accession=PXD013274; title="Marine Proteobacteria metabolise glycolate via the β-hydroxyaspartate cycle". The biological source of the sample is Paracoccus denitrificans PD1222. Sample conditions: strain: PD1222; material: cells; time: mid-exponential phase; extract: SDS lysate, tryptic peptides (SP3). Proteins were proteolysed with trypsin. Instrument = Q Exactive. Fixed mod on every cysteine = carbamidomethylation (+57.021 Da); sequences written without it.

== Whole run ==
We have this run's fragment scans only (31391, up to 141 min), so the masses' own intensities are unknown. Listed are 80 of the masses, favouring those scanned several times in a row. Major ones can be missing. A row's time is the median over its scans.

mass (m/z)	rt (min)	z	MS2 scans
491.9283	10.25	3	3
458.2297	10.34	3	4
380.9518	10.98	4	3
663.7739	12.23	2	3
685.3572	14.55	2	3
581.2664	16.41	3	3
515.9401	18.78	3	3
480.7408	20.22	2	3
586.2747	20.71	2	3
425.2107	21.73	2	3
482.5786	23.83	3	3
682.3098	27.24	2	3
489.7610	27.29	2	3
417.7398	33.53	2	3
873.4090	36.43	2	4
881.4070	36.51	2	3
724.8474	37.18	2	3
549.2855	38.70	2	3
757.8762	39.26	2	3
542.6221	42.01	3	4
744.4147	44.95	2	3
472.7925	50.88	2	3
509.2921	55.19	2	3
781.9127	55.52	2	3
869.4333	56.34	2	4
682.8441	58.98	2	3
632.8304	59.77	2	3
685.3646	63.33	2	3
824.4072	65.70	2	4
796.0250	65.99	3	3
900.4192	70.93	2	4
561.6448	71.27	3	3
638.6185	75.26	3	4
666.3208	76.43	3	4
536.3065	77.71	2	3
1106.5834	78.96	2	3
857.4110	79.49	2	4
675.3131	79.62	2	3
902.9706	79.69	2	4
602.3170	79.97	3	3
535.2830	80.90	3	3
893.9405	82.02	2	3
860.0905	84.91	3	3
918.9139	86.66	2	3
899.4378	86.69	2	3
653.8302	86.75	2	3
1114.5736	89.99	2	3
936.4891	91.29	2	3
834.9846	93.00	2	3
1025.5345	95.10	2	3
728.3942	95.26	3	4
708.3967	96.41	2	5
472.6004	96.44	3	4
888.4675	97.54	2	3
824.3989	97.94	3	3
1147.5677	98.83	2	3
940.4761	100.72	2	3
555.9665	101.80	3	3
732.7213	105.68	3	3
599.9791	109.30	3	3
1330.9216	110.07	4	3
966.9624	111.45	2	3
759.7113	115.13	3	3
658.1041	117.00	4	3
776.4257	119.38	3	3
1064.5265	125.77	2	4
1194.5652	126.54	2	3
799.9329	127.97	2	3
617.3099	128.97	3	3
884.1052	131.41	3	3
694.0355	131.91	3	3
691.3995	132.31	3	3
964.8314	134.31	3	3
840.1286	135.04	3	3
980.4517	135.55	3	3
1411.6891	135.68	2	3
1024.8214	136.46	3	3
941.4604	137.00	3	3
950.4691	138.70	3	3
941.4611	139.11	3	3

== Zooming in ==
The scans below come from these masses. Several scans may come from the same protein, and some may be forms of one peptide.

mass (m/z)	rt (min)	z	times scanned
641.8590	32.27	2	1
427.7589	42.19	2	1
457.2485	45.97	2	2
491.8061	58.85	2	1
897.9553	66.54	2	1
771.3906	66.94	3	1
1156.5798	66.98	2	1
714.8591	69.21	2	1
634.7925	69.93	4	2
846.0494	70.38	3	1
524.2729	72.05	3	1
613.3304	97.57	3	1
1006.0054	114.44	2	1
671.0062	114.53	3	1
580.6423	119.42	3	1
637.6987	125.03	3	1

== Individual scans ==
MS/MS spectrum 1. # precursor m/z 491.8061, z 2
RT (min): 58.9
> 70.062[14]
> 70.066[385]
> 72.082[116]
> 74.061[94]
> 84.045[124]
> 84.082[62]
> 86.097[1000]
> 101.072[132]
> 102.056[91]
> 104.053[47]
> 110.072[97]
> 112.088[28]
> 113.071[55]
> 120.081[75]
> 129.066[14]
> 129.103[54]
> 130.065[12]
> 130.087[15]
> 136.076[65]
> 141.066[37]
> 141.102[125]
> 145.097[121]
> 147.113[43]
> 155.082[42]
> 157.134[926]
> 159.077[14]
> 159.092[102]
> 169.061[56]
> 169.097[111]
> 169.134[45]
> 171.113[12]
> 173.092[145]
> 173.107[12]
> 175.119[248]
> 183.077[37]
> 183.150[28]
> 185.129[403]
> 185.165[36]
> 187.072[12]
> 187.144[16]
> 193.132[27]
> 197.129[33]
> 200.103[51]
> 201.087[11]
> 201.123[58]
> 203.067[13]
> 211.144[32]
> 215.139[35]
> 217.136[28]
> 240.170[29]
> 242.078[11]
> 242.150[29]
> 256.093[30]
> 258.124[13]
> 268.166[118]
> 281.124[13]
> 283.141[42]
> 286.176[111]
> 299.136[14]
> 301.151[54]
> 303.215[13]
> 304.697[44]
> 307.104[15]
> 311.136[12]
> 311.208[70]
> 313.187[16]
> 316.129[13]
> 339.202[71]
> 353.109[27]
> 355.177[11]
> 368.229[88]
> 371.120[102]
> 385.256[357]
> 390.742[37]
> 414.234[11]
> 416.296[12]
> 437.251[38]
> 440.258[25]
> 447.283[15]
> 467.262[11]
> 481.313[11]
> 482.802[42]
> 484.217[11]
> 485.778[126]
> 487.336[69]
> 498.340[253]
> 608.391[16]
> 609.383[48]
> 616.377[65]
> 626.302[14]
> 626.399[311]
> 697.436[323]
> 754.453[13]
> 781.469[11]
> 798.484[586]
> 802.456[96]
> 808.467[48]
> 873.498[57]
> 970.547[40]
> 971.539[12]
Fragment annotation:
| m/z | ion |
|---|---|
| 175.119 | y1 +R |
| 385.256 | y3 +PI |
| 498.340 | y4 +L |
| 626.399 | y5 +Q |
| 697.436 | y6 +A |
| 798.484 | y7 +T |
| 185.129 | b2 +AL |
| 286.176 | b3 +T |
| 368.229 | y3-17 |
| 481.313 | y4-17 |
| 390.742 | y7-18^2 |
| 447.283 | y8-18^2 |
| 268.166 | b3-18 |
| 339.202 | b4-18 |
| 467.262 | b5-18 |
| 157.134 | a2 |
| 482.802 | p-18^2 |
| 145.097 | int TA-28 |
| 155.082 | int TA-18 |
| 173.092 | int TA |
| 183.150 | int LP-28 |
| 187.144 | int LT-28 |
| 197.129 | int LT-18 |
| 200.103 | int AQ |
| 211.144 | int LP |
| 215.139 | int LT |
| 242.150 | int QL |
| 283.141 | int TAQ-18 |
| 301.151 | int TAQ |
| 313.187 | int AQL |
| 414.234 | int LTAQ |
| 70.066 | imm P |
| 74.061 | imm T |
| 84.045 | imm Q-17 |
| 86.097 | imm L/I |
| 101.072 | imm Q |
| 112.088 | imm R-17 |
Peptide candidates:
* ALTAQLPIR [99%]
Protein: Adenine deaminase (ade, A1B5X6)

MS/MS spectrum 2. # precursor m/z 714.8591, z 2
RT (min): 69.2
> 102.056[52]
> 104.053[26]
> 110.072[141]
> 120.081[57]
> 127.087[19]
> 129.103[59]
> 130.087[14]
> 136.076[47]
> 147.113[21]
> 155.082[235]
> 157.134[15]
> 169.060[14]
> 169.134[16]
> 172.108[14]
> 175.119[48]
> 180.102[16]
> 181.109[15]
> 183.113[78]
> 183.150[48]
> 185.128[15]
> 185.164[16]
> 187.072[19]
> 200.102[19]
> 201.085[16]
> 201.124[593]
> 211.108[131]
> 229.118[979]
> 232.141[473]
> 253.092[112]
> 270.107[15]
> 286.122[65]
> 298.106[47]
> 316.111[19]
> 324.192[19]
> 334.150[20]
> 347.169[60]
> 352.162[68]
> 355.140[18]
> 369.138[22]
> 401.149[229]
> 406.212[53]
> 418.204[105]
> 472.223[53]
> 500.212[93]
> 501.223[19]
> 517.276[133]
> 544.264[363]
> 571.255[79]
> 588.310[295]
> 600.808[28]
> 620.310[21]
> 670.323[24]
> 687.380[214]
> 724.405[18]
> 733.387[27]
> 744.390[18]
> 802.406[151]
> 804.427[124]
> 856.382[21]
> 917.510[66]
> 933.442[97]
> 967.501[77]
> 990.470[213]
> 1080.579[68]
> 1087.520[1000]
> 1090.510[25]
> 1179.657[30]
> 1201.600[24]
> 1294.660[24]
Fragment annotation:
| m/z | ion |
|---|---|
| 175.119 | y1 +R |
| 232.141 | y2 +G |
| 347.169 | y3 +D |
| 418.204 | y4 +A |
| 517.276 | y5 +V |
| 588.310 | y6 +A |
| 687.380 | y7 +V |
| 802.406 | y8 +D |
| 933.442 | y9 +M |
| 990.470 | y10 +G |
| 1087.520 | y11 +P |
| 544.264 | y11^2 |
| 600.808 | y12^2 +I |
| 229.118 | b2 +EV |
| 211.108 | b2-18 |
| 324.192 | b3-18 |
| 102.056 | a1 |
| 201.124 | a2 |
| 127.087 | int PG-28 |
| 155.082 | int PG |
| 187.072 | int AD |
| 286.122 | int PGM |
| 401.149 | int PGMD |
| 571.255 | int PGMDVA |
| 104.053 | imm M |
Peptide candidates:
* EVIPGMDVAVADGR [99%]
Protein: Adenine deaminase (ade, A1B5X6)

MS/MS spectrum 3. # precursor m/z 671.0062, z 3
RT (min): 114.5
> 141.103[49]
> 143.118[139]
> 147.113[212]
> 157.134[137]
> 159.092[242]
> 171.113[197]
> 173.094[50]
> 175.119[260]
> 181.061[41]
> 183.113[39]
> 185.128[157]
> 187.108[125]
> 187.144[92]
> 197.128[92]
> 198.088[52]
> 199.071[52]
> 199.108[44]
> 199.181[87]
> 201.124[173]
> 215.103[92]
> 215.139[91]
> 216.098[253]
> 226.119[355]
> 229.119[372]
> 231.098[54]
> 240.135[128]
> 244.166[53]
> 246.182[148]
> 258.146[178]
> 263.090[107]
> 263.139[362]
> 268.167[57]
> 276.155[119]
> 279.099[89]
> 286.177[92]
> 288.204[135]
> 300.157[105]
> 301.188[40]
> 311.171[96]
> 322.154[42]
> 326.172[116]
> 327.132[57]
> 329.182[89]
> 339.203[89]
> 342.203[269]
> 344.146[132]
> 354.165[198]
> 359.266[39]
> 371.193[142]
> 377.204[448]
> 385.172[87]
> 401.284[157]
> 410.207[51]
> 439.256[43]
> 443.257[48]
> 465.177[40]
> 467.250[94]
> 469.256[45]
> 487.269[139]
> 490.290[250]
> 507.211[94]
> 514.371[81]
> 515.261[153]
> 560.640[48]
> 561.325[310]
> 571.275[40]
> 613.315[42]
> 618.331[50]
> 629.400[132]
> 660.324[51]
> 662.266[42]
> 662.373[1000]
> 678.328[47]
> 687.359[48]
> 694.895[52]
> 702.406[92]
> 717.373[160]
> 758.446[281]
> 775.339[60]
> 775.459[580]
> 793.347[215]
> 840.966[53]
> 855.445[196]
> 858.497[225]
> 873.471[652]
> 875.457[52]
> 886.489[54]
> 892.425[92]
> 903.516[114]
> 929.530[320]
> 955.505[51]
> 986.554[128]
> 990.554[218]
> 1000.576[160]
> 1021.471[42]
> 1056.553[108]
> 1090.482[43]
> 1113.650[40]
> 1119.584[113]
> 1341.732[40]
Fragment annotation:
| m/z | ion |
|---|---|
| 147.113 | y1 +K |
| 276.155 | y2 +E |
| 377.204 | y3 +T |
| 490.290 | y4 +I |
| 561.325 | y5 +A |
| 662.373 | y6 +T |
| 775.459 | y7 +I |
| 903.516 | y8 +Q |
| 990.554 | y9 +S |
| 1119.584 | y10 +E |
| 171.113 | b2 +LG |
| 258.146 | b3 +S |
| 329.182 | b4 +A |
| 515.261 | b5 +W |
| 678.328 | b6 +Y |
| 793.347 | b7 +D |
| 892.425 | b8 +V |
| 1021.471 | b9 +E |
| 886.489 | y8-17 |
| 443.257 | y8-18^2 |
| 487.269 | y9-17^2 |
| 240.135 | b3-18 |
| 311.171 | b4-18 |
| 660.324 | b6-18 |
| 775.339 | b7-18 |
| 1090.482 | b10-18 |
| 143.118 | a2 |
| 301.188 | a4 |
| 198.088 | int GSA-18 |
| 216.098 | int GSA |
| 268.167 | int ITA-18 |
| 286.177 | int ITA |
| 344.146 | int DVE |
| 465.177 | int WYD |
| 507.211 | int YDVE |
| 159.092 | imm W |
Peptide candidates:
* LGSAWYDVESQITAITEK [99%]
Protein: Adenine deaminase (ade, A1B5X6)
Probable second peptide in the scan: LDLAAGVDVEIKV (2+), giving b2 229.119, y2 246.182, b3 342.203, y3 359.266, y6 702.406, y8 858.497, y9 929.530, y10 1000.576, y11 1113.650

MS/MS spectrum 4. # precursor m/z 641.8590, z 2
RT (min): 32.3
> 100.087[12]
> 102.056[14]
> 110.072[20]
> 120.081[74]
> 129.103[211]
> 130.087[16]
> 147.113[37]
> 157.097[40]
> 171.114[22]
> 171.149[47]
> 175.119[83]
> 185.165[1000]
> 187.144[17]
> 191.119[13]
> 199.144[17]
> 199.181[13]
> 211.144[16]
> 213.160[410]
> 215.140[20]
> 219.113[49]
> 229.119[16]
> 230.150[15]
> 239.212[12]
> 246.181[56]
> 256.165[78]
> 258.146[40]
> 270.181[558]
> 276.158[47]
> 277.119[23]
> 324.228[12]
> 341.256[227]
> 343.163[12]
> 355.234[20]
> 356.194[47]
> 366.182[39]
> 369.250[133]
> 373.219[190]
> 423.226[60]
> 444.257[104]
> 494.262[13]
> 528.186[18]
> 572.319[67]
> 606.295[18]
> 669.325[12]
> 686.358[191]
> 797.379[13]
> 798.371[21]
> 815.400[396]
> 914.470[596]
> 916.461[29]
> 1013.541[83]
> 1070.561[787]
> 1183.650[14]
Fragment annotation:
| m/z | ion |
|---|---|
| 175.119 | y1 +R |
| 373.219 | y3 +PT |
| 444.257 | y4 +A |
| 572.319 | y5 +Q |
| 686.358 | y6 +N |
| 815.400 | y7 +E |
| 914.470 | y8 +V |
| 1013.541 | y9 +V |
| 1070.561 | y10 +G |
| 1183.650 | y11 +I |
| 213.160 | b2 +VI |
| 270.181 | b3 +G |
| 369.250 | b4 +V |
| 356.194 | y3-17 |
| 798.371 | y7-17 |
| 185.165 | a2 |
| 341.256 | a4 |
| 129.103 | int GV-28 |
| 157.097 | int GV |
| 171.114 | int IG |
| 171.149 | int VV-28 |
| 199.144 | int VV |
| 229.119 | int VE |
| 256.165 | int GVV |
| 343.163 | int VEN |
| 102.056 | imm E |
Peptide candidates:
* VIGVVENQAPTR [99%]
Protein: Adenine deaminase (ade, A1B5X6)

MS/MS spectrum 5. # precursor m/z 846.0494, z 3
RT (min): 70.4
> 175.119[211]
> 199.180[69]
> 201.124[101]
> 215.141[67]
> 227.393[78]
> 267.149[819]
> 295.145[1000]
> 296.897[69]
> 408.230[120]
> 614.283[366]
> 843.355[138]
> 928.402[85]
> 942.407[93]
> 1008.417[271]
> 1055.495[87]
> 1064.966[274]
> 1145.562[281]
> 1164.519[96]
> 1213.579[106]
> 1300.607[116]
Fragment annotation:
| m/z | ion |
|---|---|
| 175.119 | y1 +R |
| 614.283 | y5 |
| 843.355 | y7 +ND |
| 942.407 | y8 +V |
| 1055.495 | y9 +L |
| 1213.579 | y11 +GT |
| 1300.607 | y12 +S |
| 928.402 | y17^2 |
| 1008.417 | y18^2 +C |
| 1064.966 | y19^2 +L |
| 295.145 | b2 +FF |
| 408.230 | b3 +I |
| 267.149 | a2 |
| 215.141 | int TL |
Peptide candidates:
* FFILCTDDSHSGTLVNDGHMNR [99%]
Protein: Adenine deaminase (ade, A1B5X6)

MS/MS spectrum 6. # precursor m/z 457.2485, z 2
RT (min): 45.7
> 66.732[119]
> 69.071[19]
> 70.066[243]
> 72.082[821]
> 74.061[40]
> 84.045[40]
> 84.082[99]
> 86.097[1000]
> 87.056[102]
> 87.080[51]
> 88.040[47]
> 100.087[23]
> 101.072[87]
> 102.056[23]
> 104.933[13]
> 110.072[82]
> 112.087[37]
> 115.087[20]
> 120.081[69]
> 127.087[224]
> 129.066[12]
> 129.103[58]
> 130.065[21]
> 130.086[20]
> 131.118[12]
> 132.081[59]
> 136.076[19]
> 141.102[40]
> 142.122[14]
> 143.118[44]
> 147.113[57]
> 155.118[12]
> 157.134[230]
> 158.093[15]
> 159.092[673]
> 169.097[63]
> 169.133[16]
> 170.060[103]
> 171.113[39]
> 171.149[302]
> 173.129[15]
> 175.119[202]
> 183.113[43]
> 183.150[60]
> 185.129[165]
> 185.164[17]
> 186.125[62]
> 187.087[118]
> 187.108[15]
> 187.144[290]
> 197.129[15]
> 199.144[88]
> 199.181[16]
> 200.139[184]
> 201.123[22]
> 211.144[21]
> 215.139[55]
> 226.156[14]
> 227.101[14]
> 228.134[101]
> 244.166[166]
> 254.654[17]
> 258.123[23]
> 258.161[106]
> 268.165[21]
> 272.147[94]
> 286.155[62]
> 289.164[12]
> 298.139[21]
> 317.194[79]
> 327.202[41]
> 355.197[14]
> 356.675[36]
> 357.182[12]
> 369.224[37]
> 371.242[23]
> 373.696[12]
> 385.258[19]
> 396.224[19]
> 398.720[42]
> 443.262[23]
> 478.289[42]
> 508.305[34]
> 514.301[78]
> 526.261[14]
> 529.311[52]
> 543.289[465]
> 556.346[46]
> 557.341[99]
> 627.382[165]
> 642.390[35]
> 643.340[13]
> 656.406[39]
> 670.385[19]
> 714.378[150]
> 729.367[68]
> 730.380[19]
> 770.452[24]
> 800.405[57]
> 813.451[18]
Fragment annotation:
| m/z | ion |
|---|---|
| 175.119 | y1 +R |
| 317.194 | y3 +AA |
| 543.289 | y5 +PE |
| 272.147 | y5^2 |
| 729.367 | y6 +W |
| 800.405 | y7 +A |
| 185.129 | b2 +IA |
| 158.093 | y1-17 |
| 526.261 | y5-17 |
| 356.675 | y6-17^2 |
| 157.134 | a2 |
| 298.139 | int PEA |
| 70.066 | imm P |
| 84.045 | imm E-18 |
| 86.097 | imm L/I |
| 102.056 | imm E |
| 112.087 | imm R-17 |
| 159.092 | imm W |
Peptide candidates:
* IAWPEAAR [99%]
Protein: Adenine deaminase (ade, A1B5X6)

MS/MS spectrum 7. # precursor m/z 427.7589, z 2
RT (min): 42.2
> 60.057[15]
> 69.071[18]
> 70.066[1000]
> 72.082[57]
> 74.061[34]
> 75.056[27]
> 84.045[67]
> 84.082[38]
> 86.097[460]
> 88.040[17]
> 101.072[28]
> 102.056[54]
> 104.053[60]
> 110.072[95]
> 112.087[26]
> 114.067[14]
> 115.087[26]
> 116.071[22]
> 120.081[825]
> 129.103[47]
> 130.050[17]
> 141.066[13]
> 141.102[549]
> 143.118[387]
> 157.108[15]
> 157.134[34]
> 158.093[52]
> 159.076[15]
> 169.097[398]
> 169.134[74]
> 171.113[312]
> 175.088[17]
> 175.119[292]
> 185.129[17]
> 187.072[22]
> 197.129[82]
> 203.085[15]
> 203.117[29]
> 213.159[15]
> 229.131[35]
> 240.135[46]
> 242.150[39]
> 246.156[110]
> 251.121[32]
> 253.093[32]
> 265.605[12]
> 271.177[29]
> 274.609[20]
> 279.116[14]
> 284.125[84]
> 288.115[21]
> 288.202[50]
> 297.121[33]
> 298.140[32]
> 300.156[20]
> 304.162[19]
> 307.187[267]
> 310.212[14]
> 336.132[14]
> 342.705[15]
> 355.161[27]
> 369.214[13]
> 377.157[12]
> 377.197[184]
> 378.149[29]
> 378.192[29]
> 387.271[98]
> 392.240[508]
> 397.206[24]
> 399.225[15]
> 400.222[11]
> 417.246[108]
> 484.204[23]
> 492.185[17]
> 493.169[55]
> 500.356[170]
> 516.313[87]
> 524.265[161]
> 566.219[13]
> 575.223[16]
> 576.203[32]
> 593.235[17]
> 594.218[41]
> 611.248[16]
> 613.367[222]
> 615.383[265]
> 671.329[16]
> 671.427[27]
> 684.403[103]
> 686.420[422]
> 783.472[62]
Fragment annotation:
| m/z | ion |
|---|---|
| 175.119 | y1 +R |
| 288.202 | y2 +I |
| 387.271 | y3 +V |
| 500.356 | y4 +L |
| 615.383 | y5 +D |
| 686.420 | y6 +A |
| 783.472 | y7 +P |
| 392.240 | y7^2 |
| 169.097 | b2 +AP |
| 240.135 | b3 +A |
| 355.161 | b4 +D |
| 157.108 | y1-18 |
| 158.093 | y1-17 |
| 271.177 | y2-17 |
| 141.102 | a2 |
| 159.076 | int AD-28 |
| 187.072 | int AD |
| 213.159 | int LV |
| 284.125 | int PAD |
| 300.156 | int ADL |
| 397.206 | int PADL |
| 399.225 | int ADLV |
| 70.066 | imm P |
| 72.082 | imm V |
| 86.097 | imm L/I |
| 88.040 | imm D |
| 112.087 | imm R-17 |
Peptide candidates:
* APADLVIR [99%]
Protein: Adenine deaminase (ade, A1B5X6)

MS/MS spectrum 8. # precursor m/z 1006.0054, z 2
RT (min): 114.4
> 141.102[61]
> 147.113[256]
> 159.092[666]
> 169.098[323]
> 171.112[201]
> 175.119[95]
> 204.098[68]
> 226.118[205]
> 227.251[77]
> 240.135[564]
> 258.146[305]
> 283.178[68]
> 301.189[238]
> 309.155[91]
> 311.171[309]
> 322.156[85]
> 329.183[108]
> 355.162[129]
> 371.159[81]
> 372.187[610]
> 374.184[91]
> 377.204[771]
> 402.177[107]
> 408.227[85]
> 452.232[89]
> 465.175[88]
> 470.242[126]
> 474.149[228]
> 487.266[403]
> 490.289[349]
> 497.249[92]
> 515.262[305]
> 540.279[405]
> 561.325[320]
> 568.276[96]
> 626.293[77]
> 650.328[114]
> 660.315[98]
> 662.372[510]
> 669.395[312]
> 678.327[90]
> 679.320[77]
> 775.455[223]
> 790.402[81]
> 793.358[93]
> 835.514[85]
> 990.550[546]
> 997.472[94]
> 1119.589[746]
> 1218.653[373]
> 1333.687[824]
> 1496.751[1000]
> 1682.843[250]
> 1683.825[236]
Same neutral mass as scan 3, in a different charge state and at about the same time. Recurring here: that scan's y1, y3, y4, y5, y6, y7, y9 and y10.
Fragment annotation:
| m/z | ion |
|---|---|
| 147.113 | y1 +K |
| 377.204 | y3 +TE |
| 490.289 | y4 +I |
| 561.325 | y5 +A |
| 662.372 | y6 +T |
| 775.455 | y7 +I |
| 990.550 | y9 +SQ |
| 1119.589 | y10 +E |
| 1218.653 | y11 +V |
| 1333.687 | y12 +D |
| 1496.751 | y13 +Y |
| 1682.843 | y14 +W |
| 171.112 | b2 +LG |
| 258.146 | b3 +S |
| 329.183 | b4 +A |
| 515.262 | b5 +W |
| 678.327 | b6 +Y |
| 793.358 | b7 +D |
| 487.266 | y9-17^2 |
| 240.135 | b3-18 |
| 311.171 | b4-18 |
| 497.249 | b5-18 |
| 660.315 | b6-18 |
| 301.189 | a4 |
| 650.328 | a6 |
| 402.177 | int GSAW |
| 465.175 | int WYD |
| 159.092 | imm W |
Peptide candidates:
* LGSAWYDVESQITAITEK [99%]
Protein: Adenine deaminase (ade, A1B5X6)

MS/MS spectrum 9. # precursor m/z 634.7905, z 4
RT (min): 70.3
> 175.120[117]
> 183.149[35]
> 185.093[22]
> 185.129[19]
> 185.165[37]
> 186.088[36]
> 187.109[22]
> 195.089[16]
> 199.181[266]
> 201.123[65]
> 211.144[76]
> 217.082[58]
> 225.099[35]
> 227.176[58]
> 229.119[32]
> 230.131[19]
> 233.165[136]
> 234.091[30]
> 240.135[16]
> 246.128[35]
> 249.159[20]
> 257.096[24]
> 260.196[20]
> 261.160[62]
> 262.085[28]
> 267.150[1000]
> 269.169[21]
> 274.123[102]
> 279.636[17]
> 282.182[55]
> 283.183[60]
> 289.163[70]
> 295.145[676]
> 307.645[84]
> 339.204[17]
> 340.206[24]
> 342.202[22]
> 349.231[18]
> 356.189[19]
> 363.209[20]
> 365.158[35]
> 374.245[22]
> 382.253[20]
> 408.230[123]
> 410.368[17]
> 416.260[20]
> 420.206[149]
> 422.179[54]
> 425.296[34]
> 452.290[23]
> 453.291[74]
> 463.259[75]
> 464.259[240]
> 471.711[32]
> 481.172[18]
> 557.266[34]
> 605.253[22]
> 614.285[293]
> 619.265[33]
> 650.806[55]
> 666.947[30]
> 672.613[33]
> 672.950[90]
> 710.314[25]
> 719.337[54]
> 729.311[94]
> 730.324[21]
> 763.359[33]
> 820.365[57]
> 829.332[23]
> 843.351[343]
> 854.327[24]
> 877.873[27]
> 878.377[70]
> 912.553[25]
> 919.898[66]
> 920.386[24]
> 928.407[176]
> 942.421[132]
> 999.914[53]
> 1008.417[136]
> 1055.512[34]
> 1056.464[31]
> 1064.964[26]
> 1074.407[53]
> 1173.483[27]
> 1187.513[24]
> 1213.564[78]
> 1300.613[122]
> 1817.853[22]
Same neutral mass as scan 5, in a different charge state and at about the same time. Shared peaks include that scan's y7, y8, y9, y11, y12, y17^2, y18^2 and y19^2.
Fragment annotation:
| m/z | ion |
|---|---|
| 175.120 | y1 +R |
| 289.163 | y2 +N |
| 420.206 | y3 +M |
| 557.266 | y4 +H |
| 614.285 | y5 +G |
| 307.645 | y5^2 |
| 729.311 | y6 +D |
| 365.158 | y6^2 |
| 843.351 | y7 +N |
| 422.179 | y7^2 |
| 942.421 | y8 +V |
| 471.711 | y8^2 |
| 1055.512 | y9 +L |
| 1213.564 | y11 +GT |
| 1300.613 | y12 +S |
| 650.806 | y12^2 |
| 719.337 | y13^2 +H |
| 820.365 | y15^2 +DS |
| 877.873 | y16^2 +D |
| 928.407 | y17^2 +T |
| 619.265 | y17^3 |
| 1008.417 | y18^2 +C |
| 672.613 | y18^3 |
| 1064.964 | y19^2 +L |
| 710.314 | y19^3 |
| 295.145 | b2 +FF |
| 408.230 | b3 +I |
| 919.898 | y17-17^2 |
| 999.914 | y18-17^2 |
| 1056.464 | y19-17^2 |
| 267.150 | a2 |
| 195.089 | int GH |
| 199.181 | int IL-28 |
| 217.082 | int TD |
| 225.099 | int SH |
| 227.176 | int IL |
| 233.165 | int FI-28 |
| 234.091 | int CT-28 |
| 246.128 | int LC-28 |
| 261.160 | int FI |
| 262.085 | int CT |
| 274.123 | int LC |
| 374.245 | int FIL |
Peptide candidates:
* FFILCTDDSHSGTLVNDGHMNR [99%]
Protein: Adenine deaminase (ade, A1B5X6)

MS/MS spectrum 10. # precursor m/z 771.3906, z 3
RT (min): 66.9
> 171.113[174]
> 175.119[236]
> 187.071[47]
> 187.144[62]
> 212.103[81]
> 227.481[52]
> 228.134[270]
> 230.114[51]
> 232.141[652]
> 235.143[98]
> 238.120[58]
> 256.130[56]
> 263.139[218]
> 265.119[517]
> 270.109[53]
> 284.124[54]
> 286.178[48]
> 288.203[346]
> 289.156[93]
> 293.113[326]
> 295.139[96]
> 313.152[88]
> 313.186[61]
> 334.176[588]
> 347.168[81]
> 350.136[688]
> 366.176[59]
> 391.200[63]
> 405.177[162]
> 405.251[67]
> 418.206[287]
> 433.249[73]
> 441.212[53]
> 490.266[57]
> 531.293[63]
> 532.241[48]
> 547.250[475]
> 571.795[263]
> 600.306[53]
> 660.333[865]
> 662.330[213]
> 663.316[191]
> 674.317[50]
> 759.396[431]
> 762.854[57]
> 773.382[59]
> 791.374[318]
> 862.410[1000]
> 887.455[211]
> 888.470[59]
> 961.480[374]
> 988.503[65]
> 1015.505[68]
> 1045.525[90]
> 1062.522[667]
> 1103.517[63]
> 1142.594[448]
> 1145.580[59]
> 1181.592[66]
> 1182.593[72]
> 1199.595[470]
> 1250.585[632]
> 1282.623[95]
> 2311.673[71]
Fragment annotation:
| m/z | ion |
|---|---|
| 175.119 | y1 +R |
| 232.141 | y2 +G |
| 347.168 | y3 +D |
| 418.206 | y4 +A |
| 547.250 | y5 +E |
| 660.333 | y6 +I |
| 759.396 | y7 +V |
| 887.455 | y8 +Q |
| 988.503 | y9 +T |
| 1045.525 | y10 +G |
| 1142.594 | y11 +P |
| 571.795 | y11^2 |
| 1199.595 | y12 +G |
| 600.306 | y12^2 |
| 171.113 | b2 +VA |
| 334.176 | b3 +Y |
| 433.249 | b4 +V |
| 490.266 | b5 +G |
| 773.382 | b8 +PDA |
| 265.119 | y5-18^2 |
| 1181.592 | y12-18 |
| 1062.522 | y22-18^2 |
| 405.251 | a4 |
| 187.071 | int DA |
| 212.103 | int GPG |
| 228.134 | int QV |
| 230.114 | int TQ |
| 235.143 | int YV-28 |
| 238.120 | int PGT-18 |
| 256.130 | int PGT |
| 263.139 | int YV |
| 270.109 | int GPD |
| 284.124 | int PDA |
| 313.152 | int AGPS |
| 391.200 | int AYVG |
| 1182.593 | y12-18+i |
Peptide candidates:
* VAYVGPDAGPSVGPGTQVIEADGR [99%]
Protein: Adenine deaminase (ade, A1B5X6)
Probable second peptide in the scan: YEGMTVAEMQDLR (2+), giving y2 288.203, b2 293.113, b3 350.136, y4 531.293, y5 662.330, y6 791.374, y7 862.410, y8 961.480, y11 1250.585

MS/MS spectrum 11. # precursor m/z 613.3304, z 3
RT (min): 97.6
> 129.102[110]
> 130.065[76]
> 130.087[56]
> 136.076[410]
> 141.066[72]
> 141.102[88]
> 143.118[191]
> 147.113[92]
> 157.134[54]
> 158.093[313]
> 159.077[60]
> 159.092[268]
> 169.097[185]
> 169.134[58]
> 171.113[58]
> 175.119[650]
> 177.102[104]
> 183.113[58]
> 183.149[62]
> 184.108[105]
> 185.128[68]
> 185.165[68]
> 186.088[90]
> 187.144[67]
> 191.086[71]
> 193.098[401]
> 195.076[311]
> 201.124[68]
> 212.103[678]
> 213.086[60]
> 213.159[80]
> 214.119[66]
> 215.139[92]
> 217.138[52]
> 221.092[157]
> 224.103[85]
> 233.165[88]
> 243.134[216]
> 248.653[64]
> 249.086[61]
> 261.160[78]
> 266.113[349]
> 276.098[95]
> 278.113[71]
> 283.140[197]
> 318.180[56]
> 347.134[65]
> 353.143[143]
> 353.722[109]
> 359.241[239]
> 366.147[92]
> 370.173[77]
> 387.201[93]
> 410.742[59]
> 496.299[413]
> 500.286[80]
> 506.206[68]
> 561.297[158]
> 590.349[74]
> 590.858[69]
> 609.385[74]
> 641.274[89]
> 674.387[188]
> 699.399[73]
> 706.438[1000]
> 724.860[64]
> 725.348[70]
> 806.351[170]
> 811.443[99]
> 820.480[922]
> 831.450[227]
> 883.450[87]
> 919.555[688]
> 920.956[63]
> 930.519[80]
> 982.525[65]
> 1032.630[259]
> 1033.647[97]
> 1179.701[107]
Fragment annotation:
| m/z | ion |
|---|---|
| 175.119 | y1 +R |
| 359.241 | y3 +AL |
| 496.299 | y4 +H |
| 248.653 | y4^2 |
| 609.385 | y5 +L |
| 706.438 | y6 +P |
| 353.722 | y6^2 |
| 820.480 | y7 +N |
| 410.742 | y7^2 |
| 919.555 | y8 +V |
| 1032.630 | y9 +I |
| 1179.701 | y10 +F |
| 590.349 | y10^2 |
| 212.103 | b2 +NP |
| 283.140 | b3 +A |
| 370.173 | b4 +S |
| 806.351 | b8 |
| 158.093 | y1-17 |
| 195.076 | b2-17 |
| 266.113 | b3-17 |
| 353.143 | b4-17 |
| 641.274 | b7-18 |
| 184.108 | a2 |
| 141.066 | int AS-18 |
| 141.102 | int PA-28 |
| 157.134 | int AL-28 |
| 159.077 | int AS |
| 169.097 | int PA |
| 185.128 | int AL |
| 185.165 | int IV-28 |
| 213.159 | int IV |
| 214.119 | int VN |
| 233.165 | int FI-28 |
| 261.160 | int FI |
| 366.147 | int SMF |
Peptide candidates:
* NPASASMFIVNPLHALR [99%]
Protein: Protease HtpX homolog (htpX, A1AZW2)

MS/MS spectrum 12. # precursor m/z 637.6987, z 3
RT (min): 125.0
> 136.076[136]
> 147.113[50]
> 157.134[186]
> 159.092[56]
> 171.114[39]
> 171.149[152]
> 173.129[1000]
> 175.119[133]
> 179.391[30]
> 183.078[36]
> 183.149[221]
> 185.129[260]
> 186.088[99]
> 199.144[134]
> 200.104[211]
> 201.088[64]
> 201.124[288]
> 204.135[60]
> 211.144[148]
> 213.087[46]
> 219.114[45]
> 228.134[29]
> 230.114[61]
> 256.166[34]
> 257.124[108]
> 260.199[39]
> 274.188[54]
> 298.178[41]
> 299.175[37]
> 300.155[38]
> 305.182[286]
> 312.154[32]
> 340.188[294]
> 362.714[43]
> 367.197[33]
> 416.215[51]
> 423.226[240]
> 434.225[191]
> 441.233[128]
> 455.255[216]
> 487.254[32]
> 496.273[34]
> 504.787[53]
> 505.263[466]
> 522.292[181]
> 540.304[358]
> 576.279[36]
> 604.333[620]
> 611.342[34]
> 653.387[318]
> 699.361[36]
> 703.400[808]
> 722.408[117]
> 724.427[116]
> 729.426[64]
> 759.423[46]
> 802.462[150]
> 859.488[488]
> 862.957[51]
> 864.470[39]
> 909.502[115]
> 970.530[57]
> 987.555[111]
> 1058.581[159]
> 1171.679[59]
Fragment annotation:
| m/z | ion |
|---|---|
| 147.113 | y1 +K |
| 204.135 | y2 +G |
| 305.182 | y3 +T |
| 434.225 | y4 +E |
| 505.263 | y5 +A |
| 604.333 | y6 +V |
| 703.400 | y7 +V |
| 802.462 | y8 +V |
| 859.488 | y9 +G |
| 987.555 | y10 +Q |
| 1058.581 | y11 +A |
| 1171.679 | y12 +I |
| 201.124 | b2 +SL |
| 298.178 | b3 +P |
| 540.304 | b5 +IE |
| 416.215 | y4-18 |
| 487.254 | y5-18 |
| 970.530 | y10-17 |
| 522.292 | b5-18 |
| 722.408 | b7-18 |
| 173.129 | a2 |
| 157.134 | int IA-28 |
| 171.114 | int VA |
| 171.149 | int VV-28 |
| 183.078 | int AE-18 |
| 183.149 | int LP-28 |
| 185.129 | int IA |
| 186.088 | int QG |
| 199.144 | int VV |
| 200.104 | int AQ |
| 201.088 | int AE |
| 211.144 | int LP |
| 256.166 | int GVV |
| 257.124 | int AQG |
| 300.155 | int VAE |
| 340.188 | int PIE |
| 441.233 | int PIET |
| 653.387 | int PIETVI |
Peptide candidates:
* SLPIETVIAQGVVVAETGK [99%]
Protein: Adenine deaminase (ade, A1B5X6)

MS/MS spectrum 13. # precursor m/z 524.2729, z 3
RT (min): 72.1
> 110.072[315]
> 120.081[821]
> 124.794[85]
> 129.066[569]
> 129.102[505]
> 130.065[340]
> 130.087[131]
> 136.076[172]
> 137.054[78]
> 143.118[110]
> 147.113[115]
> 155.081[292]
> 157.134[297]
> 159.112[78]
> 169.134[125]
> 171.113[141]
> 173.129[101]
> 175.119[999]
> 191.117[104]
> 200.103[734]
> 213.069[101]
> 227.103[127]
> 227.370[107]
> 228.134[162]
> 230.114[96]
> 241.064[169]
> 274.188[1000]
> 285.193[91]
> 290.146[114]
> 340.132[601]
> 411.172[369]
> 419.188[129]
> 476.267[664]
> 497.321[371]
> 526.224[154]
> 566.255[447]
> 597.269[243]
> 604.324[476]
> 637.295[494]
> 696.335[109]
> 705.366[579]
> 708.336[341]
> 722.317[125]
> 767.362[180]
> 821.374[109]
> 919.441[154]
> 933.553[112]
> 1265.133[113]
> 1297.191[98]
Fragment annotation:
| m/z | ion |
|---|---|
| 175.119 | y1 +R |
| 476.267 | y4 +GIM |
| 604.324 | y5 +Q |
| 705.366 | y6 +T |
| 526.224 | b5 |
| 597.269 | b6 +A |
| 696.335 | b7 +V |
| 767.362 | b8 +A |
Peptide candidates:
* NPENAAVAVTQGIMR [99%]
Protein: Protease HtpX homolog (htpX, A1AZW2)

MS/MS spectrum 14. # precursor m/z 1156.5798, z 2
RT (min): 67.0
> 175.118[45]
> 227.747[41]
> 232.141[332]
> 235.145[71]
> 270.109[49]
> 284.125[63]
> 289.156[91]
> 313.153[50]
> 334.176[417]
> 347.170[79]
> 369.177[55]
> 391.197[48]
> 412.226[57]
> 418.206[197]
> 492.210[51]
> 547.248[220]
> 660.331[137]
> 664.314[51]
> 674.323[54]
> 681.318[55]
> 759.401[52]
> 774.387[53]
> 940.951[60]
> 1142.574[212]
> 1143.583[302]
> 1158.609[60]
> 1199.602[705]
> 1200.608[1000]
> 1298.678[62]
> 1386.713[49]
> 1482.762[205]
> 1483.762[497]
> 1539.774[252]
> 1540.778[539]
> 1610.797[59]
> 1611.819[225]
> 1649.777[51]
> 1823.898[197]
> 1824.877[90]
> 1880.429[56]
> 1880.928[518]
The same neutral mass as scan 10, in a different charge state and at about the same time. Recurring here: that scan's y2, y3, y4, y5, y6, y7, y11 and y12.
Fragment annotation:
| m/z | ion |
|---|---|
| 175.118 | y1 +R |
| 232.141 | y2 +G |
| 347.170 | y3 +D |
| 418.206 | y4 +A |
| 547.248 | y5 +E |
| 660.331 | y6 +I |
| 759.401 | y7 +V |
| 1142.574 | y11 |
| 1199.602 | y12 +G |
| 1298.678 | y13 +V |
| 1482.762 | y15 +PS |
| 1539.774 | y16 +G |
| 1610.797 | y17 +A |
| 334.176 | b3 +VAY |
| 270.109 | int GPD |
| 284.125 | int PDA |
| 313.153 | int AGPS |
| 369.177 | int VGPD |
| 391.197 | int AYVG |
| 1200.608 | y12+i |
Peptide candidates:
* VAYVGPDAGPSVGPGTQVIEADGR [99%]
Protein: Adenine deaminase (ade, A1B5X6)

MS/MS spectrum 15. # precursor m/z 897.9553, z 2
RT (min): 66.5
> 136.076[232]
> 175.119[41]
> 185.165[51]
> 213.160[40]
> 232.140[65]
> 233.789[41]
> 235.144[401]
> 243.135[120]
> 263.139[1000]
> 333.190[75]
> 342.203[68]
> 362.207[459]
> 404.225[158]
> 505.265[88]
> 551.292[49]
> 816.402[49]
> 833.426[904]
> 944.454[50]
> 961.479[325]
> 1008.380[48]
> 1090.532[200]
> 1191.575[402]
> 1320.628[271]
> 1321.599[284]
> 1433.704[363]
Fragment annotation:
| m/z | ion |
|---|---|
| 175.119 | y1 +R |
| 232.140 | y2 +G |
| 333.190 | y3 +T |
| 404.225 | y4 +A |
| 551.292 | y5 +F |
| 833.426 | y8 +PNA |
| 961.479 | y9 +Q |
| 1090.532 | y10 +E |
| 1191.575 | y11 +T |
| 1320.628 | y12 +E |
| 1433.704 | y13 +L |
| 263.139 | b2 +VY |
| 362.207 | b3 +V |
| 235.144 | a2 |
| 185.165 | int VL-28 |
| 213.160 | int VL |
| 243.135 | int LE |
| 342.203 | int VLE |
| 505.265 | int YVLE |
| 136.076 | imm Y |
Peptide candidates:
* VYVLETEQPNAFATGR [99%]
Protein: Protease HtpX homolog (htpX, A1AZW2)

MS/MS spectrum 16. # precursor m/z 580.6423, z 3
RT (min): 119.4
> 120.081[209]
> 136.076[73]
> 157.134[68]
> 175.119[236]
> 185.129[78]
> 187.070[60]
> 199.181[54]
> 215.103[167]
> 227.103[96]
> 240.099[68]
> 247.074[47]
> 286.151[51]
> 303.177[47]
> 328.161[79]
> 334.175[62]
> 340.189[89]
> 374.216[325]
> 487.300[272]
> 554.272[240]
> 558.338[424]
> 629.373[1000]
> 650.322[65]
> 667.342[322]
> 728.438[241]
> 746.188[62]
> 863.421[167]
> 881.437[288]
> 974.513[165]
Fragment annotation:
| m/z | ion |
|---|---|
| 175.119 | y1 +R |
| 303.177 | y2 +Q |
| 374.216 | y3 +A |
| 487.300 | y4 +L |
| 558.338 | y5 +A |
| 629.373 | y6 +A |
| 728.438 | y7 +V |
| 974.513 | y9 +DM |
| 328.161 | b3 +QQA |
| 667.342 | b6 +PEL |
| 881.437 | b8 +VD |
| 286.151 | y2-17 |
| 240.099 | b2-17 |
| 650.322 | b6-17 |
| 863.421 | b8-18 |
| 157.134 | int AL-28 |
| 185.129 | int AL |
| 215.103 | int VD |
| 227.103 | int PE |
| 247.074 | int DM |
| 340.189 | int PEL |
Peptide candidates:
* QQAPELVDMVAALAQR [99%]
Protein: Protease HtpX homolog (htpX, A1AZW2)

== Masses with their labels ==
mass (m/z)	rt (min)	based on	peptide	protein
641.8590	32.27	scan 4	VIGVVENQAPTR	ade
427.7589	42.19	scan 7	APADLVIR	ade
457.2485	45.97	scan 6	IAWPEAAR	ade
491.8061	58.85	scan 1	ALTAQLPIR	ade
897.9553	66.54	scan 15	VYVLETEQPNAFATGR	htpX
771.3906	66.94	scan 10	VAYVGPDAGPSVGPGTQVIEADGR	ade
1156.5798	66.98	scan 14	VAYVGPDAGPSVGPGTQVIEADGR	ade
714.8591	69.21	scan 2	EVIPGMDVAVADGR	ade
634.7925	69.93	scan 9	FFILCTDDSHSGTLVNDGHMNR	ade
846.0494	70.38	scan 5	FFILCTDDSHSGTLVNDGHMNR	ade
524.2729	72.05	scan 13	NPENAAVAVTQGIMR	htpX
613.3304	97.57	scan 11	NPASASMFIVNPLHALR	htpX
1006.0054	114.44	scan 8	LGSAWYDVESQITAITEK	ade
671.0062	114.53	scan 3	LGSAWYDVESQITAITEK	ade
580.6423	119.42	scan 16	QQAPELVDMVAALAQR	htpX
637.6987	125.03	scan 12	SLPIETVIAQGVVVAETGK	ade

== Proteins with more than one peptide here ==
- Scans 1, 2, 3, 4, 5, 6, 7, 8, 9, 10, 12 and 14: 9 peptides of Adenine deaminase (ade, A1B5X6). These scans cover residues 26-33, 44-81, 261-278, 284-305, 357-375, 383-390 and 417-437 of its 597 residues.
- Scans 11, 13, 15 and 16: 4 peptides of Protease HtpX homolog (htpX, A1AZW2). These scans cover residues 65-80, 88-118 and 242-258 of its 292 residues.